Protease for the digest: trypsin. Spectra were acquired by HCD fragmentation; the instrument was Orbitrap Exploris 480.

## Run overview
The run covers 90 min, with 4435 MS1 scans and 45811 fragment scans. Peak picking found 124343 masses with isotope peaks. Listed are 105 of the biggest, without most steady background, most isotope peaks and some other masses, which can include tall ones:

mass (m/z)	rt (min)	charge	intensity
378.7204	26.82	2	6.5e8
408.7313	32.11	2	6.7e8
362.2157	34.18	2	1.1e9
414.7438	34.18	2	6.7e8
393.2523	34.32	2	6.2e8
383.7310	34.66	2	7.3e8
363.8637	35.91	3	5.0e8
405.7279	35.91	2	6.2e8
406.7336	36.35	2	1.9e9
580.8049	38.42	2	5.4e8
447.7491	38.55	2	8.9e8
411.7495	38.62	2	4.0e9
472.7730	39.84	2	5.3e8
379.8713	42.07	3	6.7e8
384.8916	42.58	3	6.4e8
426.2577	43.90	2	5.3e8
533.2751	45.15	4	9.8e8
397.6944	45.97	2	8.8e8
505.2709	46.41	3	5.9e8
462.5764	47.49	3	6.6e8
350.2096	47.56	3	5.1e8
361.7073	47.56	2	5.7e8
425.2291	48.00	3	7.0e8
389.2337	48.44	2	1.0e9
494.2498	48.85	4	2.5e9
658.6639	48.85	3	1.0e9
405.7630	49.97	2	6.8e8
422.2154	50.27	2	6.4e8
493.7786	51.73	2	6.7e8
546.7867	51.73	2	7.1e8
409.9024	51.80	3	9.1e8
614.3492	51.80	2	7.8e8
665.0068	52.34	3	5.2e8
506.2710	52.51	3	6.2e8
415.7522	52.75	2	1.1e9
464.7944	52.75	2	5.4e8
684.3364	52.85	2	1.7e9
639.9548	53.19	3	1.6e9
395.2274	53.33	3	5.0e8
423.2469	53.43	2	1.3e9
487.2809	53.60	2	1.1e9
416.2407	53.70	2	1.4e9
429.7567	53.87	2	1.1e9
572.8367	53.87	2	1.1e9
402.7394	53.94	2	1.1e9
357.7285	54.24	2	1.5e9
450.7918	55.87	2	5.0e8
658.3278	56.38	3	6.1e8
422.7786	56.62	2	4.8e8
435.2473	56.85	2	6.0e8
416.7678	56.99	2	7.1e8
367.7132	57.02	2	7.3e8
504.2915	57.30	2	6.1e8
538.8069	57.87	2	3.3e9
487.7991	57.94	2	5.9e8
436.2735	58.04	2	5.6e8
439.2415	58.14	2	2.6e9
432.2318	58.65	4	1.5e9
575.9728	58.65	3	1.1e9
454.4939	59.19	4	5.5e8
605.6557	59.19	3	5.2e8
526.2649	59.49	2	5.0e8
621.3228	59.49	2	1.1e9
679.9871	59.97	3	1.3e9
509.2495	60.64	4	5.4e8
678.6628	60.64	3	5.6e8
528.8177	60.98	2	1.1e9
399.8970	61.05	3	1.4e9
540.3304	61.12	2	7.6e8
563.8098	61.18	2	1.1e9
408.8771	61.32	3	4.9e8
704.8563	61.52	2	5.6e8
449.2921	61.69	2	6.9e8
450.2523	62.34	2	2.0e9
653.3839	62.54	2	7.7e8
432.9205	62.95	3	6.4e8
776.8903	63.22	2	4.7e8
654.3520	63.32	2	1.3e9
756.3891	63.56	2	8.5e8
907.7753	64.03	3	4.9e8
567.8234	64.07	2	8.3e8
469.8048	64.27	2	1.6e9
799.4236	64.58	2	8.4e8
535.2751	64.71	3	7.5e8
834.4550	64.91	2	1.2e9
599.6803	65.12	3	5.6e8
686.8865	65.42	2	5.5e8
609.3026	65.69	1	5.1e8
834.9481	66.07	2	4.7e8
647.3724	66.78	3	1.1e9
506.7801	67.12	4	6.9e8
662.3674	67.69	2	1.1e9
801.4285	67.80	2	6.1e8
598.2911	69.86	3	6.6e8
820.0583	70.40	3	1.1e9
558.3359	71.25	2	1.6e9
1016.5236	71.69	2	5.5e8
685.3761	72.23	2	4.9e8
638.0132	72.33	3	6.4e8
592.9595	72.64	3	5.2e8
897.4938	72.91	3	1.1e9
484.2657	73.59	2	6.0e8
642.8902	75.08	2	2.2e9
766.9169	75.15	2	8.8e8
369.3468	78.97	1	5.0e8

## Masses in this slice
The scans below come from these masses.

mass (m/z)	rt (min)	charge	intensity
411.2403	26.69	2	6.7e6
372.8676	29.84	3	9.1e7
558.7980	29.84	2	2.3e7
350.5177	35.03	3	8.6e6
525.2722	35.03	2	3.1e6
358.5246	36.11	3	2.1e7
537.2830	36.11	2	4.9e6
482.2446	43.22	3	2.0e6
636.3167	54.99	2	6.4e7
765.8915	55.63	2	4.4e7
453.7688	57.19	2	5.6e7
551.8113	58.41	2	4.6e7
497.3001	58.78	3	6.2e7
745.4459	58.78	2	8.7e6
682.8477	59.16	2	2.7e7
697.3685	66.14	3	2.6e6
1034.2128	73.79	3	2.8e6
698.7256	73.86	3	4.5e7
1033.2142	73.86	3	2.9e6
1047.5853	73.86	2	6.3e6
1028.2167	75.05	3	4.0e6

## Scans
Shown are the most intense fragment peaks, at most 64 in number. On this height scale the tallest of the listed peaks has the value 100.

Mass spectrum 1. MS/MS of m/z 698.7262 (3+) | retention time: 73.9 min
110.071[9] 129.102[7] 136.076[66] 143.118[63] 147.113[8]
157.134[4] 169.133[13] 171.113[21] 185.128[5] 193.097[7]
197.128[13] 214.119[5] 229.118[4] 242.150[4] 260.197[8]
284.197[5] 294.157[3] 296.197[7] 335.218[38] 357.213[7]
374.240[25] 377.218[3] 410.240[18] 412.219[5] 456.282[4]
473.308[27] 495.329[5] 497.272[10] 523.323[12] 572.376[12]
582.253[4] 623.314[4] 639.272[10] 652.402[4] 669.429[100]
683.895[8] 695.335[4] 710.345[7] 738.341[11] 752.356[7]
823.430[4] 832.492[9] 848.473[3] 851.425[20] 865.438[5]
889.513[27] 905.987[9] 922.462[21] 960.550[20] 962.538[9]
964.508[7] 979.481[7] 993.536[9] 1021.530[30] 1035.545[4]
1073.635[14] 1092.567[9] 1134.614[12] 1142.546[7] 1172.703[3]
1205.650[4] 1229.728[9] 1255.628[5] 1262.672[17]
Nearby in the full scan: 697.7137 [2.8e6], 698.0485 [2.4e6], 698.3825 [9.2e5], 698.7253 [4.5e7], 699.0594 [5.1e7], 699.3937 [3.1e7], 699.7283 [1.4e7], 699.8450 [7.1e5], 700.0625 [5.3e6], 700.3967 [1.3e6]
Suggested sequence: GLIDSLEHGVLAGYPVVNLK, 99%
Peak identities: y6 at 669.43; imm. Y at 136.08; a2 at 143.12; y6^2+ at 335.22; b10 at 1021.53; y4 at 473.31; y8 at 889.51; y3 at 374.24; b9 at 922.46; b2 at 171.11; y9 at 960.55; internal PVVN at 410.24; b13 at 1262.67; y10 at 1073.64; internal PV at 197.13; internal PV-CO at 169.13; b11 at 1134.61; y5 at 572.38; internal PVVNL at 523.32; y17^2+ at 905.99; y12 at 1229.73; y7 at 832.49; imm. H at 110.07; a10 at 993.54; y18^2+ at 962.54; y2 at 260.20; y1 at 147.11; y13^2+ at 683.90; internal PVV at 296.20; y1-H2O at 129.10; y3-NH3 at 357.21; internal LA at 185.13; b3 at 284.20; b8 at 865.44; internal VN at 214.12; internal ID at 229.12; b12 at 1205.65; internal LAG at 242.15; internal LA-CO at 157.13; y6-NH3 at 652.40; y4-NH3 at 456.28; y11 at 1172.70; y16^2+ at 848.47; internal HGV at 294.16

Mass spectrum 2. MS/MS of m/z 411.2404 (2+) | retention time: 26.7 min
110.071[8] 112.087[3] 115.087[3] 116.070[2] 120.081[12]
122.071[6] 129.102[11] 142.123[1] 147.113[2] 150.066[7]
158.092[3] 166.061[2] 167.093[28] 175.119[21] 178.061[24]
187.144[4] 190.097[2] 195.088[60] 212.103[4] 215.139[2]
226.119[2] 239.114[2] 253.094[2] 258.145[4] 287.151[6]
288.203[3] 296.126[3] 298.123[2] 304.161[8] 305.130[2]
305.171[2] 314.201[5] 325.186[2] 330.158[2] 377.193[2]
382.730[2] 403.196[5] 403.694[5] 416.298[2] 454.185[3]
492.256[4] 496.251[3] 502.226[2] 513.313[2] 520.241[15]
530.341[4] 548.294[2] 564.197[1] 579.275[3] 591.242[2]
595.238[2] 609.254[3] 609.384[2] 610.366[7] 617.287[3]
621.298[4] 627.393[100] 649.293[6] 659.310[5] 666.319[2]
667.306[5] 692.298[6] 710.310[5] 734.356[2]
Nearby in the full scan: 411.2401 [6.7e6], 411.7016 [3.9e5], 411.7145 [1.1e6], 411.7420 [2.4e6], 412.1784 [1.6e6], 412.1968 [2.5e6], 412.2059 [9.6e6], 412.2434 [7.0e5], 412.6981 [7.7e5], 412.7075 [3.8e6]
Suggested sequence: GHPNLKR, 90%
Peak identities: y5 at 627.39; b2 at 195.09; a2 at 167.09; y1 at 175.12; imm. H at 110.07; y5-NH3 at 610.37; y5^2+ at 314.20; y4 at 530.34; internal PN at 212.10; y1-NH3 at 158.09; imm. R-NH3 at 112.09; internal PNL at 325.19; y6^2+ at 382.73; y3 at 416.30; y4-NH3 at 513.31

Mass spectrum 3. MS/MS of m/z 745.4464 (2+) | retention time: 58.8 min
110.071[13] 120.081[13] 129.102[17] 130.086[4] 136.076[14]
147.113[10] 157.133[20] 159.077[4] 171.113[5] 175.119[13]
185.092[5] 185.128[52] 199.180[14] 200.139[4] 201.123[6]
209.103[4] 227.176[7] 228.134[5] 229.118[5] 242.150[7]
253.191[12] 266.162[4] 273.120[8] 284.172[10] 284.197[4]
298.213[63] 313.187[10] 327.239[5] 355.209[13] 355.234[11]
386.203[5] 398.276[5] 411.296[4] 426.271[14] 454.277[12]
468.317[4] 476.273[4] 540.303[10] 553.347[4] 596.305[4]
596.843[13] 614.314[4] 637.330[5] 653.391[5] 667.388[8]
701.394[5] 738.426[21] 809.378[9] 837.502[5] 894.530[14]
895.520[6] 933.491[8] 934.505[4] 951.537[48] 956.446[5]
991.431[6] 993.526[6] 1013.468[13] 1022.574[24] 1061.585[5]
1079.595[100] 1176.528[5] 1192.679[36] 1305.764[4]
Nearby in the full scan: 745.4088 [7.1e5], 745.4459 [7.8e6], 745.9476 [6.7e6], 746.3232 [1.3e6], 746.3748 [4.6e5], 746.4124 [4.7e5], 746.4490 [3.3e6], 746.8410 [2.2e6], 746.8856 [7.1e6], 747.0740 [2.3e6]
Suggested sequence: ALIIGAGGVANVVAHK, 99%
Peak identities: y12 at 1079.60; b3 at 298.21; b2 at 185.13; y10 at 951.54; y13 at 1192.68; y11 at 1022.57; y7 at 738.43; a2 at 157.13; y1-H2O at 129.10; internal LI-CO at 199.18; y13^2+ at 596.84; y3 at 355.21; imm. H at 110.07; y4 at 454.28; internal IIGA at 355.23; y2 at 284.17; y12^2+ at 540.30; y1 at 147.11; internal NVV at 313.19; y6 at 667.39; internal LI at 227.18; internal IGA at 242.15; y8 at 837.50; internal GVA at 228.13; internal IG at 171.11; internal IIG at 284.20; y1-NH3 at 130.09; y14 at 1305.76; y2-H2O at 266.16; b4 at 411.30; y5 at 553.35; internal AH at 209.10; b5 at 468.32; y10^2+ at 476.27; y10-NH3 at 934.51
Likely also present: EGEYGFGDIAYDR (2+), giving y1 at 175.12; y5 at 637.33; y7 at 809.38; y8 at 956.45; y9 at 1013.47; y10 at 1176.53

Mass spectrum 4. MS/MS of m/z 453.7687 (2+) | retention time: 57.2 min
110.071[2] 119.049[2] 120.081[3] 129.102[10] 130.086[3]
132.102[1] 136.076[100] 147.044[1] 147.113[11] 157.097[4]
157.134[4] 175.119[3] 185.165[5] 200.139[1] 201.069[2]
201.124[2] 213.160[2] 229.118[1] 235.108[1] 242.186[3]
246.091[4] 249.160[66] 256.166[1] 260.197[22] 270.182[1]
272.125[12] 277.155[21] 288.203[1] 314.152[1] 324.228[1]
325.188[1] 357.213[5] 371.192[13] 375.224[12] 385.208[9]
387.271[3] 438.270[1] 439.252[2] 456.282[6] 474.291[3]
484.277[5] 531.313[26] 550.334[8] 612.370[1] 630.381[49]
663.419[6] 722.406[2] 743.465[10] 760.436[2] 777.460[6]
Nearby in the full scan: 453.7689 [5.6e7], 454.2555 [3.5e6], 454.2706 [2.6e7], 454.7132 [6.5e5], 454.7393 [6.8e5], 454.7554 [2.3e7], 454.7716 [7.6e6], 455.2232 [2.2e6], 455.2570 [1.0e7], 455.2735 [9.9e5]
Suggested sequence: YLVGVDLK, 99%
Peak identities: imm. Y at 136.08; a2 at 249.16; y6 at 630.38; y5 at 531.31; y2 at 260.20; b2 at 277.16; internal VGVD at 371.19; internal GVD at 272.13; y3 at 375.22; y1 at 147.11; y7 at 743.47; y1-H2O at 129.10; internal GVDL at 385.21; y4-H2O at 456.28; y3-H2O at 357.21; internal LV-CO at 185.17; internal VG at 157.10; y4 at 474.29; y1-NH3 at 130.09; y2-H2O at 242.19; internal LV at 213.16; internal DL-CO at 201.12; y6-H2O at 612.37; internal VGV at 256.17; internal LVG at 270.18; internal DL at 229.12

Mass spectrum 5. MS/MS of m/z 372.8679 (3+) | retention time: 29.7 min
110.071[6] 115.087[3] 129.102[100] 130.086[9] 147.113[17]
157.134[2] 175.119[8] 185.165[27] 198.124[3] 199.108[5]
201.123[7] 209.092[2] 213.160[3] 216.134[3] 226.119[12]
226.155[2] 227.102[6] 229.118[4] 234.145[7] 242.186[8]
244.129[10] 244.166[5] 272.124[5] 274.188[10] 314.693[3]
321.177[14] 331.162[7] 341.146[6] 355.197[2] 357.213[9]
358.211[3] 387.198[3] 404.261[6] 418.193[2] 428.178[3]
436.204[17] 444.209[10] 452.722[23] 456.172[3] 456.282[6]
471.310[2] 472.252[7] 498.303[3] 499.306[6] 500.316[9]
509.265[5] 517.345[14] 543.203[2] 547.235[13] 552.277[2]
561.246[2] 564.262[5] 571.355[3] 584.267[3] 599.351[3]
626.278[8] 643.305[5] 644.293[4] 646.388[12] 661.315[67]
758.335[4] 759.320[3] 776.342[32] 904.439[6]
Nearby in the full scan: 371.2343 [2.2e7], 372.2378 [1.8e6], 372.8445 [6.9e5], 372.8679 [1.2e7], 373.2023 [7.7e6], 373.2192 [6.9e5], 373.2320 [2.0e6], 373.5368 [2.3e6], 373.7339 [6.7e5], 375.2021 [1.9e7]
Suggested sequence: VIKDPQDSSK, 99%
Peak identities: y1-H2O at 129.10; y6 at 661.32; y7 at 776.34; a2 at 185.17; y8^2+ at 452.72; y4 at 436.20; y1 at 147.11; y3 at 321.18; y5-NH3 at 547.24; internal PQ at 226.12; internal KD at 244.13; y8-NH3^2+ at 444.21; y1-NH3 at 130.09; internal IKD at 357.21; internal IK at 242.19; y2 at 234.15; y6^2+ at 331.16; internal DPQ at 341.15; b4 at 456.28; y8 at 904.44; y9^2+ at 509.27; y5 at 564.26; y6-H2O at 643.31; y7-H2O at 758.34; y6-NH3 at 644.29; b2 at 213.16; internal DPQD at 456.17; internal PQDS at 428.18; y2-H2O at 216.13; internal PQ-CO at 198.12; y7-NH3 at 759.32; y4-H2O at 418.19

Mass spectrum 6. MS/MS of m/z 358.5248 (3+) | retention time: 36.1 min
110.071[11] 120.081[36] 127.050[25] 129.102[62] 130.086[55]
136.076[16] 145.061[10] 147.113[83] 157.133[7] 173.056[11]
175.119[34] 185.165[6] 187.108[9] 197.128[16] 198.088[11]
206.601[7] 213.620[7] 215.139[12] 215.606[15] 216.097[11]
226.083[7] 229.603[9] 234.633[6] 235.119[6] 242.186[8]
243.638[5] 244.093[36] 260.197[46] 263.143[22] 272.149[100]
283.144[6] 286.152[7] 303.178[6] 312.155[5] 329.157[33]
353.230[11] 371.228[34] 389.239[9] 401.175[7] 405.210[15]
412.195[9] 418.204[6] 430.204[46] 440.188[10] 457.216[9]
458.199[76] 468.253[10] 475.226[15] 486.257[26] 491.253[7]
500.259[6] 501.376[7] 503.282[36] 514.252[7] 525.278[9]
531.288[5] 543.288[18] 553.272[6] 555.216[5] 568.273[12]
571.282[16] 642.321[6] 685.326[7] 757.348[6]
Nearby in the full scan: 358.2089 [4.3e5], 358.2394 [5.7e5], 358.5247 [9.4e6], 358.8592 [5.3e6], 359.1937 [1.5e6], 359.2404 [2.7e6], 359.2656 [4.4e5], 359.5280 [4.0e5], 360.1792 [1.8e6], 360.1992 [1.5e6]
Suggested sequence: GDREINEIK, 99%
Peak identities: y1 at 147.11; b4 at 458.20; y1-H2O at 129.10; y1-NH3 at 130.09; a4 at 430.20; y2 at 260.20; internal NE at 244.09; y4 at 503.28; y3-H2O at 371.23; b3 at 329.16; y4-NH3 at 486.26; a5 at 543.29; b5 at 571.28; b2 at 173.06; internal NE-CO at 216.10; b4-H2O at 440.19; a2 at 145.06; b4^2+ at 229.60; y3 at 389.24; y2-H2O at 242.19; internal NE-H2O at 226.08; b6 at 685.33; internal DRE at 401.18; internal RE at 286.15; y8-NH3^2+ at 500.26; b5-H2O at 553.27

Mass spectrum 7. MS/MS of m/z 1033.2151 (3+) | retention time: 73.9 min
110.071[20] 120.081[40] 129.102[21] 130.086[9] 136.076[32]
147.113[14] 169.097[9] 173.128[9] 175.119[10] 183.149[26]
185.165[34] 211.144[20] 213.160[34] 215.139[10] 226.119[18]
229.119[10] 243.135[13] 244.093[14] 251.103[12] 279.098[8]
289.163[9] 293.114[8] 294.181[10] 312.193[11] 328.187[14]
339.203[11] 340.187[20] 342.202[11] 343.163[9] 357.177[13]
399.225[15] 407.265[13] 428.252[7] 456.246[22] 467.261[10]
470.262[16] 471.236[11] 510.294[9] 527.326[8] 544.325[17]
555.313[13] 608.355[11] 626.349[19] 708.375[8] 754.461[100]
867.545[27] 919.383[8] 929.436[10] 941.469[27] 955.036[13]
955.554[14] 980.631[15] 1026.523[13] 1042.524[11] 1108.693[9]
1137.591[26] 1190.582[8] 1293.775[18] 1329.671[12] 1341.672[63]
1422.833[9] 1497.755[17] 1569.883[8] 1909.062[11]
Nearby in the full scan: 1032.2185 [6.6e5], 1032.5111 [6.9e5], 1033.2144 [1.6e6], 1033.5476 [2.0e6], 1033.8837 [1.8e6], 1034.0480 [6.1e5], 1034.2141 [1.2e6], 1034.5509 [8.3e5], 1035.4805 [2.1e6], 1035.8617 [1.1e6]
Suggested sequence: VLENVGM(ox)TSIEPIEFEGQQIIPLHFLK, 99%
Peak identities: y6 at 754.46; imm. F at 120.08; a2 at 185.17; b2 at 213.16; y7 at 867.55; internal PI-CO at 183.15; b4 at 456.25; y1-H2O at 129.10; internal PI at 211.14; internal IEP at 340.19; imm. H at 110.07; y11 at 1293.78; y4 at 544.33; y8 at 980.63; y1 at 147.11; internal EN at 244.09; b5 at 555.31; y16^2+ at 955.04; internal LE at 243.14; internal LEN at 357.18; y3 at 407.27; internal PLHFL at 608.36; b10-H2O at 1042.52; y16 at 1909.06; b3 at 342.20; internal LE-CO at 215.14; b9-H2O at 929.44; y9 at 1108.69; internal ENV at 343.16; y1-NH3 at 130.09; y13 at 1569.88; a4 at 428.25

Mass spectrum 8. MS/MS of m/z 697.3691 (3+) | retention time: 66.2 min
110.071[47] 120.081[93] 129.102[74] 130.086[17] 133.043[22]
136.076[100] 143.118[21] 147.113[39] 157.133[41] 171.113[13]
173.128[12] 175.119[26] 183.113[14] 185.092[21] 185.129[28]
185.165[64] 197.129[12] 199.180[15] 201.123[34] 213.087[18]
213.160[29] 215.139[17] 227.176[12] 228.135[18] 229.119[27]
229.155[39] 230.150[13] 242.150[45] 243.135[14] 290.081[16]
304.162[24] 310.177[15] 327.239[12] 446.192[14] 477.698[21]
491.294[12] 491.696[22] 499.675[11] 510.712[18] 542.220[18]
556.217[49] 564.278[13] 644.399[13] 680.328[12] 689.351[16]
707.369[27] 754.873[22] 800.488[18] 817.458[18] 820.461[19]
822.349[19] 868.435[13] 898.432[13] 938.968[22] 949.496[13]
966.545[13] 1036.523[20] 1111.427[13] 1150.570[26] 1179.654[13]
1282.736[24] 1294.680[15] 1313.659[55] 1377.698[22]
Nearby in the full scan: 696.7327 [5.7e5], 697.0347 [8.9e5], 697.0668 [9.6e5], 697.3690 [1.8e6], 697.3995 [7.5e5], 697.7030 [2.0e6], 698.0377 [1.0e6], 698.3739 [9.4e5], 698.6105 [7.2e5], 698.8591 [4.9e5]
Suggested sequence: ALGLAGVMGGLNSEITDSTKR, 99%
Peak identities: b3 at 242.15; a2 at 157.13; b2 at 185.13; y6 at 707.37; y1 at 175.12; y10 at 1150.57; y14^2+ at 754.87; y13 at 1377.70; y9 at 1036.52; internal AGV at 228.14; y13^2+ at 689.35; y17^2+ at 868.44; y8 at 949.50; y4 at 491.29

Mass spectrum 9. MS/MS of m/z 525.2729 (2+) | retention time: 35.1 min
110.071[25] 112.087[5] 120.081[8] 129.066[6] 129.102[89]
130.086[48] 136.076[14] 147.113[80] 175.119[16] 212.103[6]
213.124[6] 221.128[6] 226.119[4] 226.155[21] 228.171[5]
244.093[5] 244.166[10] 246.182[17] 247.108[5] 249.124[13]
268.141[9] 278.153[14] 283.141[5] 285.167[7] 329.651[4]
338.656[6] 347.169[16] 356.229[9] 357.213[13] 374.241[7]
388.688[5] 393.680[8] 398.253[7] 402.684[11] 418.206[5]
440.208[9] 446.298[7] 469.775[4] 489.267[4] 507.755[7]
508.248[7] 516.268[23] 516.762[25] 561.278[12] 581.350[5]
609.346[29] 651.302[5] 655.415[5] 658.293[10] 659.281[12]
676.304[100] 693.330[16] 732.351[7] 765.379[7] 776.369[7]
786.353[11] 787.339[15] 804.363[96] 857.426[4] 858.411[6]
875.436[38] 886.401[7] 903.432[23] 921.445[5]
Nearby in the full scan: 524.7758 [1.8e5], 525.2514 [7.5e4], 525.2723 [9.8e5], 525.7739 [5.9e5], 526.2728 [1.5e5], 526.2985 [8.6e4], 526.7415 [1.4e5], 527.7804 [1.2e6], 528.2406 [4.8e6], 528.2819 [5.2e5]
Suggested sequence: QRFEDQVK, 99%
Peak identities: b5 at 676.30; b6 at 804.36; y1-H2O at 129.10; y1 at 147.11; y1-NH3 at 130.09; a7 at 875.44; precursor-NH3^2+ at 516.76; b7 at 903.43; precursor-H2O^2+ at 516.27; y2 at 246.18; b6-NH3 at 787.34; y3-NH3 at 357.21; b5-NH3 at 659.28; b4 at 561.28; b6^2+ at 402.68; b6-H2O at 786.35; b5-H2O at 658.29; y3-H2O at 356.23; b2-NH3 at 268.14; imm. F at 120.08; b6-H2O^2+ at 393.68; a6 at 776.37; y6 at 765.38; y3 at 374.24; b2 at 285.17; b7-NH3 at 886.40; b5^2+ at 338.66; internal DQ at 244.09; y2-H2O at 228.17; imm. R-NH3 at 112.09; y4 at 489.27; b5-H2O^2+ at 329.65

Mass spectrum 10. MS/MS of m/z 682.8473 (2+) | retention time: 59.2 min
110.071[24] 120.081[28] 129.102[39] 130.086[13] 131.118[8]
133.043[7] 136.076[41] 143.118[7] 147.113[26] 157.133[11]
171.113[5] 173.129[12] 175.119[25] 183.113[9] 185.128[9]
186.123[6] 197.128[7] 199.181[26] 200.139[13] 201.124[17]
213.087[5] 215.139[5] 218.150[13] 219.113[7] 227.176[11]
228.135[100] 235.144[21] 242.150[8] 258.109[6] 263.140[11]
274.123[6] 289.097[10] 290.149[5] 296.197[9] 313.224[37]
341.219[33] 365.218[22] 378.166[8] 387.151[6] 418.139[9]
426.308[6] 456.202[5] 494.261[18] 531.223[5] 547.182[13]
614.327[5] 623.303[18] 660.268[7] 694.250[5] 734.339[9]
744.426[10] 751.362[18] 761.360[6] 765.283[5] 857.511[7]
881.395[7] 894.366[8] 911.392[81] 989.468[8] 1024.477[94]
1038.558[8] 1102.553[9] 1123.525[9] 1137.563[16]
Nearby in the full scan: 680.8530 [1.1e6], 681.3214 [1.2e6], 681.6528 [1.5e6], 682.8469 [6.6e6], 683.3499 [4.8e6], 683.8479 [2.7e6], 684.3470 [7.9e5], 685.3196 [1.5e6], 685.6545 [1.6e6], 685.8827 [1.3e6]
Suggested sequence: GGLILC(cam)QEEFAK, 99%
Peak identities: b3 at 228.14; y8 at 1024.48; y7 at 911.39; y1-H2O at 129.10; a4 at 313.22; b4 at 341.22; imm. F at 120.08; internal LI-CO at 199.18; y1 at 147.11; y3 at 365.22; y6 at 751.36; y4 at 494.26; y5 at 623.30; y2-NH3 at 201.12; y9 at 1137.56; y2 at 218.15; y1-NH3 at 130.09; internal C(cam)QEE at 547.18; a3 at 200.14; internal LI at 227.18; internal C(cam)Q at 289.10; y6-NH3 at 734.34; internal C(cam)QE at 418.14; y7-NH3 at 894.37; internal GL-CO at 143.12; imm. C(cam) at 133.04; internal FA at 219.11; internal LC(cam) at 274.12; internal QEE at 387.15; internal QE at 258.11; internal GL at 171.11; y7^2+ at 456.20; b6 at 614.33; internal LC(cam)QE at 531.22

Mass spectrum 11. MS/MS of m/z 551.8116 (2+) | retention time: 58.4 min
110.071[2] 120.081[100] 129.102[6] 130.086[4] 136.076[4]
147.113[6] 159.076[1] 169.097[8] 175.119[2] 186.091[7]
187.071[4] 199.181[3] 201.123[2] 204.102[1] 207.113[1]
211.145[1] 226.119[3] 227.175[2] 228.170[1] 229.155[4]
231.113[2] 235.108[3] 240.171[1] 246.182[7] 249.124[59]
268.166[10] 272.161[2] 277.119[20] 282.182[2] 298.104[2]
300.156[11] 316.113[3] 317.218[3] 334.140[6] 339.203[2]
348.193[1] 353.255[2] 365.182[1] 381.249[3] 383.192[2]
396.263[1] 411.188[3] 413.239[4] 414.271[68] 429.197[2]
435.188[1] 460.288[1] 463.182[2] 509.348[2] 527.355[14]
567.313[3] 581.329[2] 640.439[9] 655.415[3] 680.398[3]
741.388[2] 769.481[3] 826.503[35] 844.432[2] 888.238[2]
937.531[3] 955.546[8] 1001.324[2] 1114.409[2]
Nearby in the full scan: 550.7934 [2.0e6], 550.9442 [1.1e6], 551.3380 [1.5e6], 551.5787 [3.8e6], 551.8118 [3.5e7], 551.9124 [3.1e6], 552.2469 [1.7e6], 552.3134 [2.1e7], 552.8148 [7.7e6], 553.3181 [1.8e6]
Suggested sequence: FEGEILPAVK, 99%
Peak identities: imm. F at 120.08; y4 at 414.27; a2 at 249.12; y8 at 826.50; b2 at 277.12; y5 at 527.36; internal GEI at 300.16; internal PAV at 268.17; y6 at 640.44; internal PA at 169.10; y9 at 955.55; y2 at 246.18; y1 at 147.11; b3 at 334.14; y1-H2O at 129.10; internal EG at 187.07; internal GEIL at 413.24; y2-NH3 at 229.16; y1-NH3 at 130.09; y3 at 317.22; y7 at 769.48; internal EGE at 316.11; internal IL-CO at 199.18; y9-H2O at 937.53; internal LPAV at 381.25; b4 at 463.18; internal IL at 227.18; internal LPA at 282.18; internal EGE-H2O at 298.10; internal EGEI at 429.20; a4 at 435.19; y2-H2O at 228.17; y4-H2O at 396.26; internal EG-CO at 159.08; internal LP at 211.15

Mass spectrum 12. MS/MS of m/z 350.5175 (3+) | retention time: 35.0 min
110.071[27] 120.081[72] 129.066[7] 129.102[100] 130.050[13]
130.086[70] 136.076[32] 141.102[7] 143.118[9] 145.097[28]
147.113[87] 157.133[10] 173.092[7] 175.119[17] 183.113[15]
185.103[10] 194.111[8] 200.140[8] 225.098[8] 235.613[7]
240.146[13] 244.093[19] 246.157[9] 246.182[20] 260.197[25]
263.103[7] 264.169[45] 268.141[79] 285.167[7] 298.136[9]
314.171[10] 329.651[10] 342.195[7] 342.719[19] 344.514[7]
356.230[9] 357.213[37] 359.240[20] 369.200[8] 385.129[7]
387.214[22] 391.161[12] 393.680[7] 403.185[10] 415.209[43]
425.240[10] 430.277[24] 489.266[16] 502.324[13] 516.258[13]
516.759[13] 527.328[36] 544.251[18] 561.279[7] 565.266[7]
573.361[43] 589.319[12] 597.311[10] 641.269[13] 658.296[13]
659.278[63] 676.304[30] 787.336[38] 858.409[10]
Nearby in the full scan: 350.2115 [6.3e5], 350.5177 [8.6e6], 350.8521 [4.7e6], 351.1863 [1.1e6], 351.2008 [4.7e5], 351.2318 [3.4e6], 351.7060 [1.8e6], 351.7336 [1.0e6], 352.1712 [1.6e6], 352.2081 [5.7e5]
The same neutral mass as scan 9, at another charge and at about the same time. The peaks in common include scan 9's b2, b4, b5, y1, y2 and y4.
Suggested sequence: QRFEDQVK, 99%
Peak identities: y1-H2O at 129.10; y1 at 147.11; b2-NH3 at 268.14; imm. F at 120.08; y1-NH3 at 130.09; b5-NH3 at 659.28; b3-NH3 at 415.21; b6-NH3 at 787.34; y3-NH3 at 357.21; b5 at 676.30; y2 at 246.18; internal DQ at 244.09; b4-NH3 at 544.25; y4 at 489.27; b5-H2O at 658.30; b5-H2O^2+ at 329.65; y3-H2O at 356.23; b4 at 561.28; precursor-H2O^3+ at 344.51; b2 at 285.17; b6-H2O^2+ at 393.68

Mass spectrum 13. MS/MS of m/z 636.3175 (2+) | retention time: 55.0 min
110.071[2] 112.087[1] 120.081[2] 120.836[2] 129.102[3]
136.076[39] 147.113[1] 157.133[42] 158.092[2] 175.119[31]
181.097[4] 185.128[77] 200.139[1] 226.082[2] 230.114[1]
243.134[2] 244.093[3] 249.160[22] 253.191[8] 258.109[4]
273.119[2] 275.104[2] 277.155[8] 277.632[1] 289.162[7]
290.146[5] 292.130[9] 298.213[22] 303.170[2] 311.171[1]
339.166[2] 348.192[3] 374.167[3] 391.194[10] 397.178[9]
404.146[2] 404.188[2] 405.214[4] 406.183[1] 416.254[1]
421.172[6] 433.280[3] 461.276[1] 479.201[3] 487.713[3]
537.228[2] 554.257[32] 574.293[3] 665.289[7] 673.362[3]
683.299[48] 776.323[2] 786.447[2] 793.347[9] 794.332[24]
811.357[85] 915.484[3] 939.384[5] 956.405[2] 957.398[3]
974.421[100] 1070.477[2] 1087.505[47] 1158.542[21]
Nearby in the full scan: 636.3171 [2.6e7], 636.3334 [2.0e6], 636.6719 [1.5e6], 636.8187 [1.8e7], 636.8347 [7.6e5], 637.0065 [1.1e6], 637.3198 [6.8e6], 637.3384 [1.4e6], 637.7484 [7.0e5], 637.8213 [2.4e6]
Suggested sequence: LALYQEYTDR, 99%
Peak identities: y7 at 974.42; y6 at 811.36; b2 at 185.13; y5 at 683.30; y8 at 1087.51; a2 at 157.13; imm. Y at 136.08; y4 at 554.26; y1 at 175.12; y6-NH3 at 794.33; internal LY-CO at 249.16; b3 at 298.21; y9 at 1158.54; y3 at 391.19; internal YQ at 292.13; y6-H2O^2+ at 397.18; y6-H2O at 793.35; internal LY at 277.16; y5-H2O at 665.29; internal YQE at 421.17; y2 at 290.15; internal LYQ at 405.21; internal QE at 258.11; y7-NH3^2+ at 479.20; y3-NH3 at 374.17; a4 at 433.28; y7-NH3 at 957.40; internal ALY at 348.19; y7^2+ at 487.71; y4-NH3 at 537.23; y2-NH3 at 273.12; y1-NH3 at 158.09; y8-NH3 at 1070.48; y7-H2O at 956.41; internal QE-CO at 230.11; b4 at 461.28; imm. R-NH3 at 112.09; y6^2+ at 406.18

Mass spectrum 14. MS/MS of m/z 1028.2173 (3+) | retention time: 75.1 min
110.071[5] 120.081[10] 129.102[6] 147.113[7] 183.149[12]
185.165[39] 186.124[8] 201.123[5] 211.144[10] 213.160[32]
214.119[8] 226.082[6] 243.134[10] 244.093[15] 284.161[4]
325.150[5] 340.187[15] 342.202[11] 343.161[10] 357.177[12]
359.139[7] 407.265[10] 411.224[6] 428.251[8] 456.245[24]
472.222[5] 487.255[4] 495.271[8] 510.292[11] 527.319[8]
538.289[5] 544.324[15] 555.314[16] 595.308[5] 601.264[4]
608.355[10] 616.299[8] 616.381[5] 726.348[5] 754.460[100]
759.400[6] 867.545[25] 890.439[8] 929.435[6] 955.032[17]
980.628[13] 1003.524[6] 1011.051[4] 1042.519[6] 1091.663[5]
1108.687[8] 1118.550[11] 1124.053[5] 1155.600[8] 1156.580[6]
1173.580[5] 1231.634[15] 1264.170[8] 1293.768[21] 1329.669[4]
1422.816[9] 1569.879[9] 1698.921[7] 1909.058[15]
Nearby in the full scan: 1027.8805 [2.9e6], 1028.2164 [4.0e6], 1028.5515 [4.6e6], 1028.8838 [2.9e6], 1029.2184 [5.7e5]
Suggested sequence: VLENVGMTSIEPIEFEGQQIIPLHFLK isolated at M+1, 99%
Peak identities: y6 at 754.46; a2 at 185.17; b2 at 213.16; y7 at 867.55; b4 at 456.25; y11 at 1293.77; y16^2+ at 955.03; b5 at 555.31; y16 at 1909.06; internal IEP at 340.19; internal EN at 244.09; y4 at 544.32; y8 at 980.63; internal LEN at 357.18; internal PI-CO at 183.15; b3 at 342.20; y3 at 407.27; internal LE at 243.13; internal PLHFL at 608.36; internal PI at 211.14; imm. F at 120.08; internal ENV at 343.16; y12 at 1422.82; y13 at 1569.88; a5 at 527.32; y9 at 1108.69; internal NV-CO at 186.12; internal NV at 214.12; a4 at 428.25; internal PLHF at 495.27; internal PIEFE at 616.30; y22^2+ at 1264.17; y14 at 1698.92; y1 at 147.11; internal EN-H2O at 226.08; y1-H2O at 129.10; y9-NH3 at 1091.66; imm. H at 110.07; internal ENV-H2O at 325.15; internal SI at 201.12; b7-NH3 at 726.35; b5-NH3 at 538.29; b6-NH3 at 595.31; b11 at 1173.58; b24-NH3^2+ at 1329.67; internal PIEF at 487.26

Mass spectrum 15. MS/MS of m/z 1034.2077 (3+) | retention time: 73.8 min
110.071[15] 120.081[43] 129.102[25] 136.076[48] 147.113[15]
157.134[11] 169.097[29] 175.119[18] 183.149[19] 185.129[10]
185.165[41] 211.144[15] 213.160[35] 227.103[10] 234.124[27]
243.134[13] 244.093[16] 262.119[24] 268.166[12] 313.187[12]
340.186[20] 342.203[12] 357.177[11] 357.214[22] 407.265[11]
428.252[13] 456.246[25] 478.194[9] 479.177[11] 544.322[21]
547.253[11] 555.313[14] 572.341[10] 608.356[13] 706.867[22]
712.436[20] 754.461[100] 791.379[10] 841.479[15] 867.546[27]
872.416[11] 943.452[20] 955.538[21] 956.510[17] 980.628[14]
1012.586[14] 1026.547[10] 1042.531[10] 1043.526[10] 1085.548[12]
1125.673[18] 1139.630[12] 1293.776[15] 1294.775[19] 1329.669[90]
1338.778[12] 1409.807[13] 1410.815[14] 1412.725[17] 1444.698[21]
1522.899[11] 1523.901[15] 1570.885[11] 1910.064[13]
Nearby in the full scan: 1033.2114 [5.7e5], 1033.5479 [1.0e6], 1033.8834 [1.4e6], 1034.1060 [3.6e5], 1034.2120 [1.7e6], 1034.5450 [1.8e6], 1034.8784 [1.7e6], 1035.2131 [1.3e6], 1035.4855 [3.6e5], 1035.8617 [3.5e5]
Suggested sequence: VLENVGM(ox)TSIEPIEFEGQQ(deam)IIPLHFLK isolated at M+2, 45% / VLENVGM(ox)TSIEPIEFEGQ(deam)QIIPLHFLK isolated at M+2, 40%
Peak identities (top candidate): y6 at 754.46; imm. F at 120.08; a2 at 185.17; b2 at 213.16; y7 at 867.55; b4 at 456.25; y1-H2O at 129.10; y4 at 544.32; internal IEP at 340.19; y1 at 147.11; imm. H at 110.07; b5 at 555.31; y8 at 980.63; internal PLHFL at 608.36; a4 at 428.25; b3 at 342.20; internal LEN at 357.18; y3 at 407.27; b10-H2O M+1 at 1043.53; b10-H2O at 1042.53

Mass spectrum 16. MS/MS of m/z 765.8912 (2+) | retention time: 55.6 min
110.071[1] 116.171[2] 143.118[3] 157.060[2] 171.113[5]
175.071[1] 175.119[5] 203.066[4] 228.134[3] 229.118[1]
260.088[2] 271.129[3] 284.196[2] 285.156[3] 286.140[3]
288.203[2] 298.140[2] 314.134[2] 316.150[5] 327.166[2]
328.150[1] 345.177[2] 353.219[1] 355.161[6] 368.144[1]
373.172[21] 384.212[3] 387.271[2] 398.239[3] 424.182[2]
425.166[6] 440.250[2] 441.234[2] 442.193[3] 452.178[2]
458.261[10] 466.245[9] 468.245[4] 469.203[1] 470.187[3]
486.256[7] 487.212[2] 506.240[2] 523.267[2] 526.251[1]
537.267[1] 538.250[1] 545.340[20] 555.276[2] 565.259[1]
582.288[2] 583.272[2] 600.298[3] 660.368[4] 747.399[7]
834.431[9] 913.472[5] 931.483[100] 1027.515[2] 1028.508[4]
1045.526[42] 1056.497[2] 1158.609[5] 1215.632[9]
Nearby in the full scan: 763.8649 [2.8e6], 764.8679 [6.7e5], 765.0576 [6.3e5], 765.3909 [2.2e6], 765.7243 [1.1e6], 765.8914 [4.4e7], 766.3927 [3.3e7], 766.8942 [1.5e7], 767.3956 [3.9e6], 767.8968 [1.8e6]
Suggested sequence: SDLGLNPSSDGTVIR, 99%
Peak identities: y9 at 931.48; y10 at 1045.53; b4 at 373.17; y5 at 545.34; a5 at 458.26; y9^2+ at 466.25; y12 at 1215.63; y8 at 834.43; b5 at 486.26; y7 at 747.40; b4-H2O at 355.16; internal LG at 171.11; b3 at 316.15; y1 at 175.12; y11 at 1158.61; y9-H2O at 913.47; b2 at 203.07; y6 at 660.37; b5-H2O at 468.25; y10-NH3 at 1028.51; internal GLN at 285.16; internal LGLN at 398.24; internal LG-CO at 143.12; b6 at 600.30; internal DLG at 286.14; internal LN at 228.13; b6-NH3 at 583.27; b3-H2O at 298.14; a4 at 345.18; y10-H2O at 1027.52; b6-H2O at 582.29; y2 at 288.20; internal SDG at 260.09; y3 at 387.27; internal LGL at 284.20; y10^2+ at 523.27; internal DL at 229.12; a2 at 175.07

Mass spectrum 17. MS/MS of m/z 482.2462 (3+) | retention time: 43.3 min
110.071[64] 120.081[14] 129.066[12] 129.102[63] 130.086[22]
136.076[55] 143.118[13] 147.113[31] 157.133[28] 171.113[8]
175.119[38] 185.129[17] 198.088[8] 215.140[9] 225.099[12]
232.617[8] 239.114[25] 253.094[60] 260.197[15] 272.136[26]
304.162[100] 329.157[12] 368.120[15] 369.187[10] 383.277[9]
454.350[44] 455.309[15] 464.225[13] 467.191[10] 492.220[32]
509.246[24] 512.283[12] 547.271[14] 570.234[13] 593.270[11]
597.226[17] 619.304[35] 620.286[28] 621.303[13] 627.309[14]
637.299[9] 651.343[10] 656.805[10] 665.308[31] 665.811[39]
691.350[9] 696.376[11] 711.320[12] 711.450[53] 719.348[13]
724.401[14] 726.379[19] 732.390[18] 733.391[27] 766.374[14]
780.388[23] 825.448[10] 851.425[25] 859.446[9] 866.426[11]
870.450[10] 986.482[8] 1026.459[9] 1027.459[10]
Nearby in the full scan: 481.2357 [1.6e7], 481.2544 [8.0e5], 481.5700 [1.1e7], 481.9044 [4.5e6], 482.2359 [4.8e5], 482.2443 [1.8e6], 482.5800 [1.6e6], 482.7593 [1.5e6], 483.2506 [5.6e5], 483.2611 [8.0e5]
Suggested sequence: RN(deam)GYQVVDHDLK, 99%
Peak identities: imm. H at 110.07; y1-H2O at 129.10; imm. Y at 136.08; b4 at 492.22; y1 at 147.11; b5 at 620.29; b2 at 272.14; y1-NH3 at 130.09; y6 at 726.38; y2 at 260.20; internal DHD at 368.12; y5 at 627.31; b6 at 719.35; a4 at 464.23; b3 at 329.16; y4 at 512.28; b10^2+ at 593.27; internal VDHD at 467.19; y7 at 825.45; a6 at 691.35

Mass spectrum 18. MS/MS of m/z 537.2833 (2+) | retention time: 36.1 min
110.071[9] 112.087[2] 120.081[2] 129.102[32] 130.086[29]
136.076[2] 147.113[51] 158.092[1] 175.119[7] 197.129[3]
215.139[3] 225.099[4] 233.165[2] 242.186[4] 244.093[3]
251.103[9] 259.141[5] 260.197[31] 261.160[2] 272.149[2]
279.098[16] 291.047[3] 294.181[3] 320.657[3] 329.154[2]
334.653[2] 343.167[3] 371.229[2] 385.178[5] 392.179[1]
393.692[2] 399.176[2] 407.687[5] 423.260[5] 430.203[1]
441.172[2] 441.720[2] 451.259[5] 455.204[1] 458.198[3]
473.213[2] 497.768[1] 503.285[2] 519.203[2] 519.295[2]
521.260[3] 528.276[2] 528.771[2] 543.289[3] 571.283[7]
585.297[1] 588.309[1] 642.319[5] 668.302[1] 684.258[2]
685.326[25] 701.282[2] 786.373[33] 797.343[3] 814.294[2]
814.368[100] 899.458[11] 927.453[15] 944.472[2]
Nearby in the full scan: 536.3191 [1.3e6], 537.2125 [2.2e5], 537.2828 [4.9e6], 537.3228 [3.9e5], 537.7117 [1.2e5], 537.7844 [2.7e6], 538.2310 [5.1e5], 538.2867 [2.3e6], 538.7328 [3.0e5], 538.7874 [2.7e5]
Same neutral mass as scan 6, at another charge and at about the same time. Shared peaks include scan 6's b3, b4, b5, b6, y1, y2 and y4.
Suggested sequence: GDREINEIK, 99%
Peak identities: b7 at 814.37; y1 at 147.11; a7 at 786.37; y1-H2O at 129.10; y2 at 260.20; y1-NH3 at 130.09; b6 at 685.33; b8 at 927.45; a8 at 899.46; b5 at 571.28; b7^2+ at 407.69; y7^2+ at 451.26; y2-H2O at 242.19; internal NE at 244.09; b4 at 458.20; a5 at 543.29; b6^2+ at 343.17; b7-NH3 at 797.34; b6-NH3^2+ at 334.65; precursor-NH3^2+ at 528.77; b7-NH3^2+ at 399.18; b4-NH3 at 441.17; b3 at 329.15; y3-H2O at 371.23; y4 at 503.29; imm. R-NH3 at 112.09; precursor-H2O^2+ at 528.28; a4 at 430.20; b6-NH3 at 668.30

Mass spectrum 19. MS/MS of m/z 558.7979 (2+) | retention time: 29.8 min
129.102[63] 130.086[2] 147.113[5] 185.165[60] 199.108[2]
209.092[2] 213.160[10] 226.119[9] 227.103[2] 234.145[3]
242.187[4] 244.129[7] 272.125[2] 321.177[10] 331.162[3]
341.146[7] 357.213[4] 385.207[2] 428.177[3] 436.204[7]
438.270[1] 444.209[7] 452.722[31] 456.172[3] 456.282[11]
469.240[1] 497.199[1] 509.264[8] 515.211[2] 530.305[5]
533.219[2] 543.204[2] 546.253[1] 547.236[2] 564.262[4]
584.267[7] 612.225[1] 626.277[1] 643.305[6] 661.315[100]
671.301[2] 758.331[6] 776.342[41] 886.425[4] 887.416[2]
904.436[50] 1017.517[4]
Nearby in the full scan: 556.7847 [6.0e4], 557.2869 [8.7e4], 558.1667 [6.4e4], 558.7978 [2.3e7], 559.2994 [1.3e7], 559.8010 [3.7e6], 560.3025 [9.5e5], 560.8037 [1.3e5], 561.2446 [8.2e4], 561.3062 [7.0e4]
The same neutral mass as scan 5, at another charge and at about the same time. Recurring here: that scan's y4, y5, y6, y6^2+, y7, y8, y8^2+ and y9^2+.
Suggested sequence: VIKDPQDSSK, 99%
Peak identities: y6 at 661.32; y1-H2O at 129.10; a2 at 185.17; y8 at 904.44; y7 at 776.34; y8^2+ at 452.72; b4 at 456.28; y3 at 321.18; b2 at 213.16; internal PQ at 226.12; y9^2+ at 509.26; internal KD at 244.13; y4 at 436.20; y8-NH3^2+ at 444.21; internal DPQ at 341.15; y7-H2O at 758.33; y6-H2O at 643.31; y1 at 147.11; y9 at 1017.52; internal IK at 242.19; y8-H2O at 886.43; y5 at 564.26; internal IKD at 357.21; internal DPQD at 456.17; internal PQDS at 428.18; y6^2+ at 331.16; y2 at 234.15; y1-NH3 at 130.09; y8-NH3 at 887.42; internal PQDSS at 515.21; y5-NH3 at 547.24; internal KDPQ at 469.24; b4-H2O at 438.27; y5-H2O at 546.25

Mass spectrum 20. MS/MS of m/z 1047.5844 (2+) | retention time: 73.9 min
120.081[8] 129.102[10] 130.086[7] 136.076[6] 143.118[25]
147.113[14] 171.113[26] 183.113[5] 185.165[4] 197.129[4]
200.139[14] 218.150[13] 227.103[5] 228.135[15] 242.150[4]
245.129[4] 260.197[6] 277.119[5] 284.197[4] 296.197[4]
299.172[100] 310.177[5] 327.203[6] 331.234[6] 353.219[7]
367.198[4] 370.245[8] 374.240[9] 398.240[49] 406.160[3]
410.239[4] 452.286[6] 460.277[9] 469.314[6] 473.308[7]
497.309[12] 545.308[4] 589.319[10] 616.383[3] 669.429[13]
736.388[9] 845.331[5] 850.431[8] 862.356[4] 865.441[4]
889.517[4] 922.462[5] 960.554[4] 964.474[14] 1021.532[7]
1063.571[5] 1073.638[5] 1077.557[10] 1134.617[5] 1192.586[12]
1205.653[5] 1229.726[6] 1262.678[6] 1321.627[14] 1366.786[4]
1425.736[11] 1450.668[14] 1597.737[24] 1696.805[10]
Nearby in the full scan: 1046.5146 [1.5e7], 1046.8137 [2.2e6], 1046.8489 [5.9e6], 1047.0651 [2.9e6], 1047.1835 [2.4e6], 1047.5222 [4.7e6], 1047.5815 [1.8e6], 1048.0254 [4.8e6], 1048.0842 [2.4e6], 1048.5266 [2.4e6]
Same neutral mass as scan 1, at another charge and at about the same time. Recurring here: that scan's y2, y3, y4, y6, y8, y9, y10 and y12.
Suggested sequence: GLIDSLEHGVLAGYPVVNLK, 99%
Peak identities: b2 at 171.11; a2 at 143.12; y1 at 147.11; y6 at 669.43; b14 at 1425.74; y1-H2O at 129.10; y3 at 374.24; b10 at 1021.53; y4 at 473.31; y1-NH3 at 130.09; imm. Y at 136.08; y12 at 1229.73; internal VNL at 327.20; y2 at 260.20; b13 at 1262.68; b11 at 1134.62; b9 at 922.46; b12 at 1205.65; y10 at 1073.64; y13 at 1366.79; b8 at 865.44; y8 at 889.52; internal LAG at 242.15; y9 at 960.55; internal PVV at 296.20; internal PVVN at 410.24; b3 at 284.20
Likely also present: GIQVVFEEDLNNFEEIAK (2+), giving y2 at 218.15; b3 at 299.17; y3 at 331.23; b4 at 398.24; y4 at 460.28; b5 at 497.31; y5 at 589.32; y6 at 736.39; y7 at 850.43; y8 at 964.47; y9 at 1077.56; y10 at 1192.59; y11 at 1321.63; y12 at 1450.67; y13 at 1597.74; y14 at 1696.81

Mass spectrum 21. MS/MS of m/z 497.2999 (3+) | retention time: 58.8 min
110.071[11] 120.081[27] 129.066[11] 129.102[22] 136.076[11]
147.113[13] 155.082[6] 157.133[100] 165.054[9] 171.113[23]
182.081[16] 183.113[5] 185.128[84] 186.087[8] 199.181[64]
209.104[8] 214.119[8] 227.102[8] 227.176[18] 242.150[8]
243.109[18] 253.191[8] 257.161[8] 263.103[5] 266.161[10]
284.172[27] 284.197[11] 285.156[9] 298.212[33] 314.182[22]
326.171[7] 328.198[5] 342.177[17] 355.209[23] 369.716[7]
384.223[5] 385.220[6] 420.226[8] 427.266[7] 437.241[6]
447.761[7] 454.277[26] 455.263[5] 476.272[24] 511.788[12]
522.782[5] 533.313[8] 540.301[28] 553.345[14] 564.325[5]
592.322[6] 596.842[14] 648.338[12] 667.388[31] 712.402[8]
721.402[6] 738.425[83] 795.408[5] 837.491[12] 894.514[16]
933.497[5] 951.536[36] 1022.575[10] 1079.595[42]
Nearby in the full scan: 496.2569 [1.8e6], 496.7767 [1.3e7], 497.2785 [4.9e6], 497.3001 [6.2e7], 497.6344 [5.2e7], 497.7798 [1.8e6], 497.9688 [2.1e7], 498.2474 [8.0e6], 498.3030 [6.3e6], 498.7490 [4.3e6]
Same neutral mass as scan 3, in a different charge state and at about the same time. The peaks in common include that scan's y7, y8, y10, y10^2+, y11, y12, y12^2+ and y13^2+.
Suggested sequence: ALIIGAGGVANVVAHK, 99%
Peak identities: a2 at 157.13; b2 at 185.13; y7 at 738.43; internal LI-CO at 199.18; y12 at 1079.60; y10 at 951.54; b3 at 298.21; y6 at 667.39; y12^2+ at 540.30; y2 at 284.17; y4 at 454.28; y10^2+ at 476.27; internal IG at 171.11; y3 at 355.21; y1-H2O at 129.10; internal LI at 227.18; internal GAGG at 243.11; internal GVAN at 342.18; y9 at 894.51; y13^2+ at 596.84; y5 at 553.35; y1 at 147.11; y11^2+ at 511.79; y8 at 837.49; internal IIG at 284.20; internal GA at 129.07; imm. H at 110.07; y2-H2O at 266.16; y11 at 1022.58; internal VAN at 285.16; internal IGA at 242.15; internal AH at 209.10; internal AN at 186.09; internal NV at 214.12; y7^2+ at 369.72; y9^2+ at 447.76; y7-NH3 at 721.40; internal VANV at 384.22
Likely also present: EAFDIC(cam)LK (2+), giving y3 at 420.23; y4 at 533.31; y5 at 648.34; y6 at 795.41

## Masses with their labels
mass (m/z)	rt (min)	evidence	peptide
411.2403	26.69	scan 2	GHPNLKR
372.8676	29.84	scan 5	VIKDPQDSSK
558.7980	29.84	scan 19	VIKDPQDSSK
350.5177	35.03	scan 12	QRFEDQVK
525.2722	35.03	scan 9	QRFEDQVK
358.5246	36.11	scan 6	GDREINEIK
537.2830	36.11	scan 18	GDREINEIK
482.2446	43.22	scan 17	RN(deam)GYQVVDHDLK
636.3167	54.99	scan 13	LALYQEYTDR
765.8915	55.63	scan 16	SDLGLNPSSDGTVIR
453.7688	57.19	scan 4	YLVGVDLK
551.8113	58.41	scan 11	FEGEILPAVK
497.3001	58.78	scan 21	ALIIGAGGVANVVAHK
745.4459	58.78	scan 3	ALIIGAGGVANVVAHK
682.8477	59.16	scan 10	GGLILC(cam)QEEFAK
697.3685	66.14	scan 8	ALGLAGVMGGLNSEITDSTKR
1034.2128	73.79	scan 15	VLENVGM(ox)TSIEPIEFEGQQ(deam)IIPLHFLK isolated at M+2 (uncertain)
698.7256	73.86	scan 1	GLIDSLEHGVLAGYPVVNLK
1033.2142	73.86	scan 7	VLENVGM(ox)TSIEPIEFEGQQIIPLHFLK
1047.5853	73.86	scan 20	GLIDSLEHGVLAGYPVVNLK
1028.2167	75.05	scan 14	VLENVGMTSIEPIEFEGQQIIPLHFLK isolated at M+1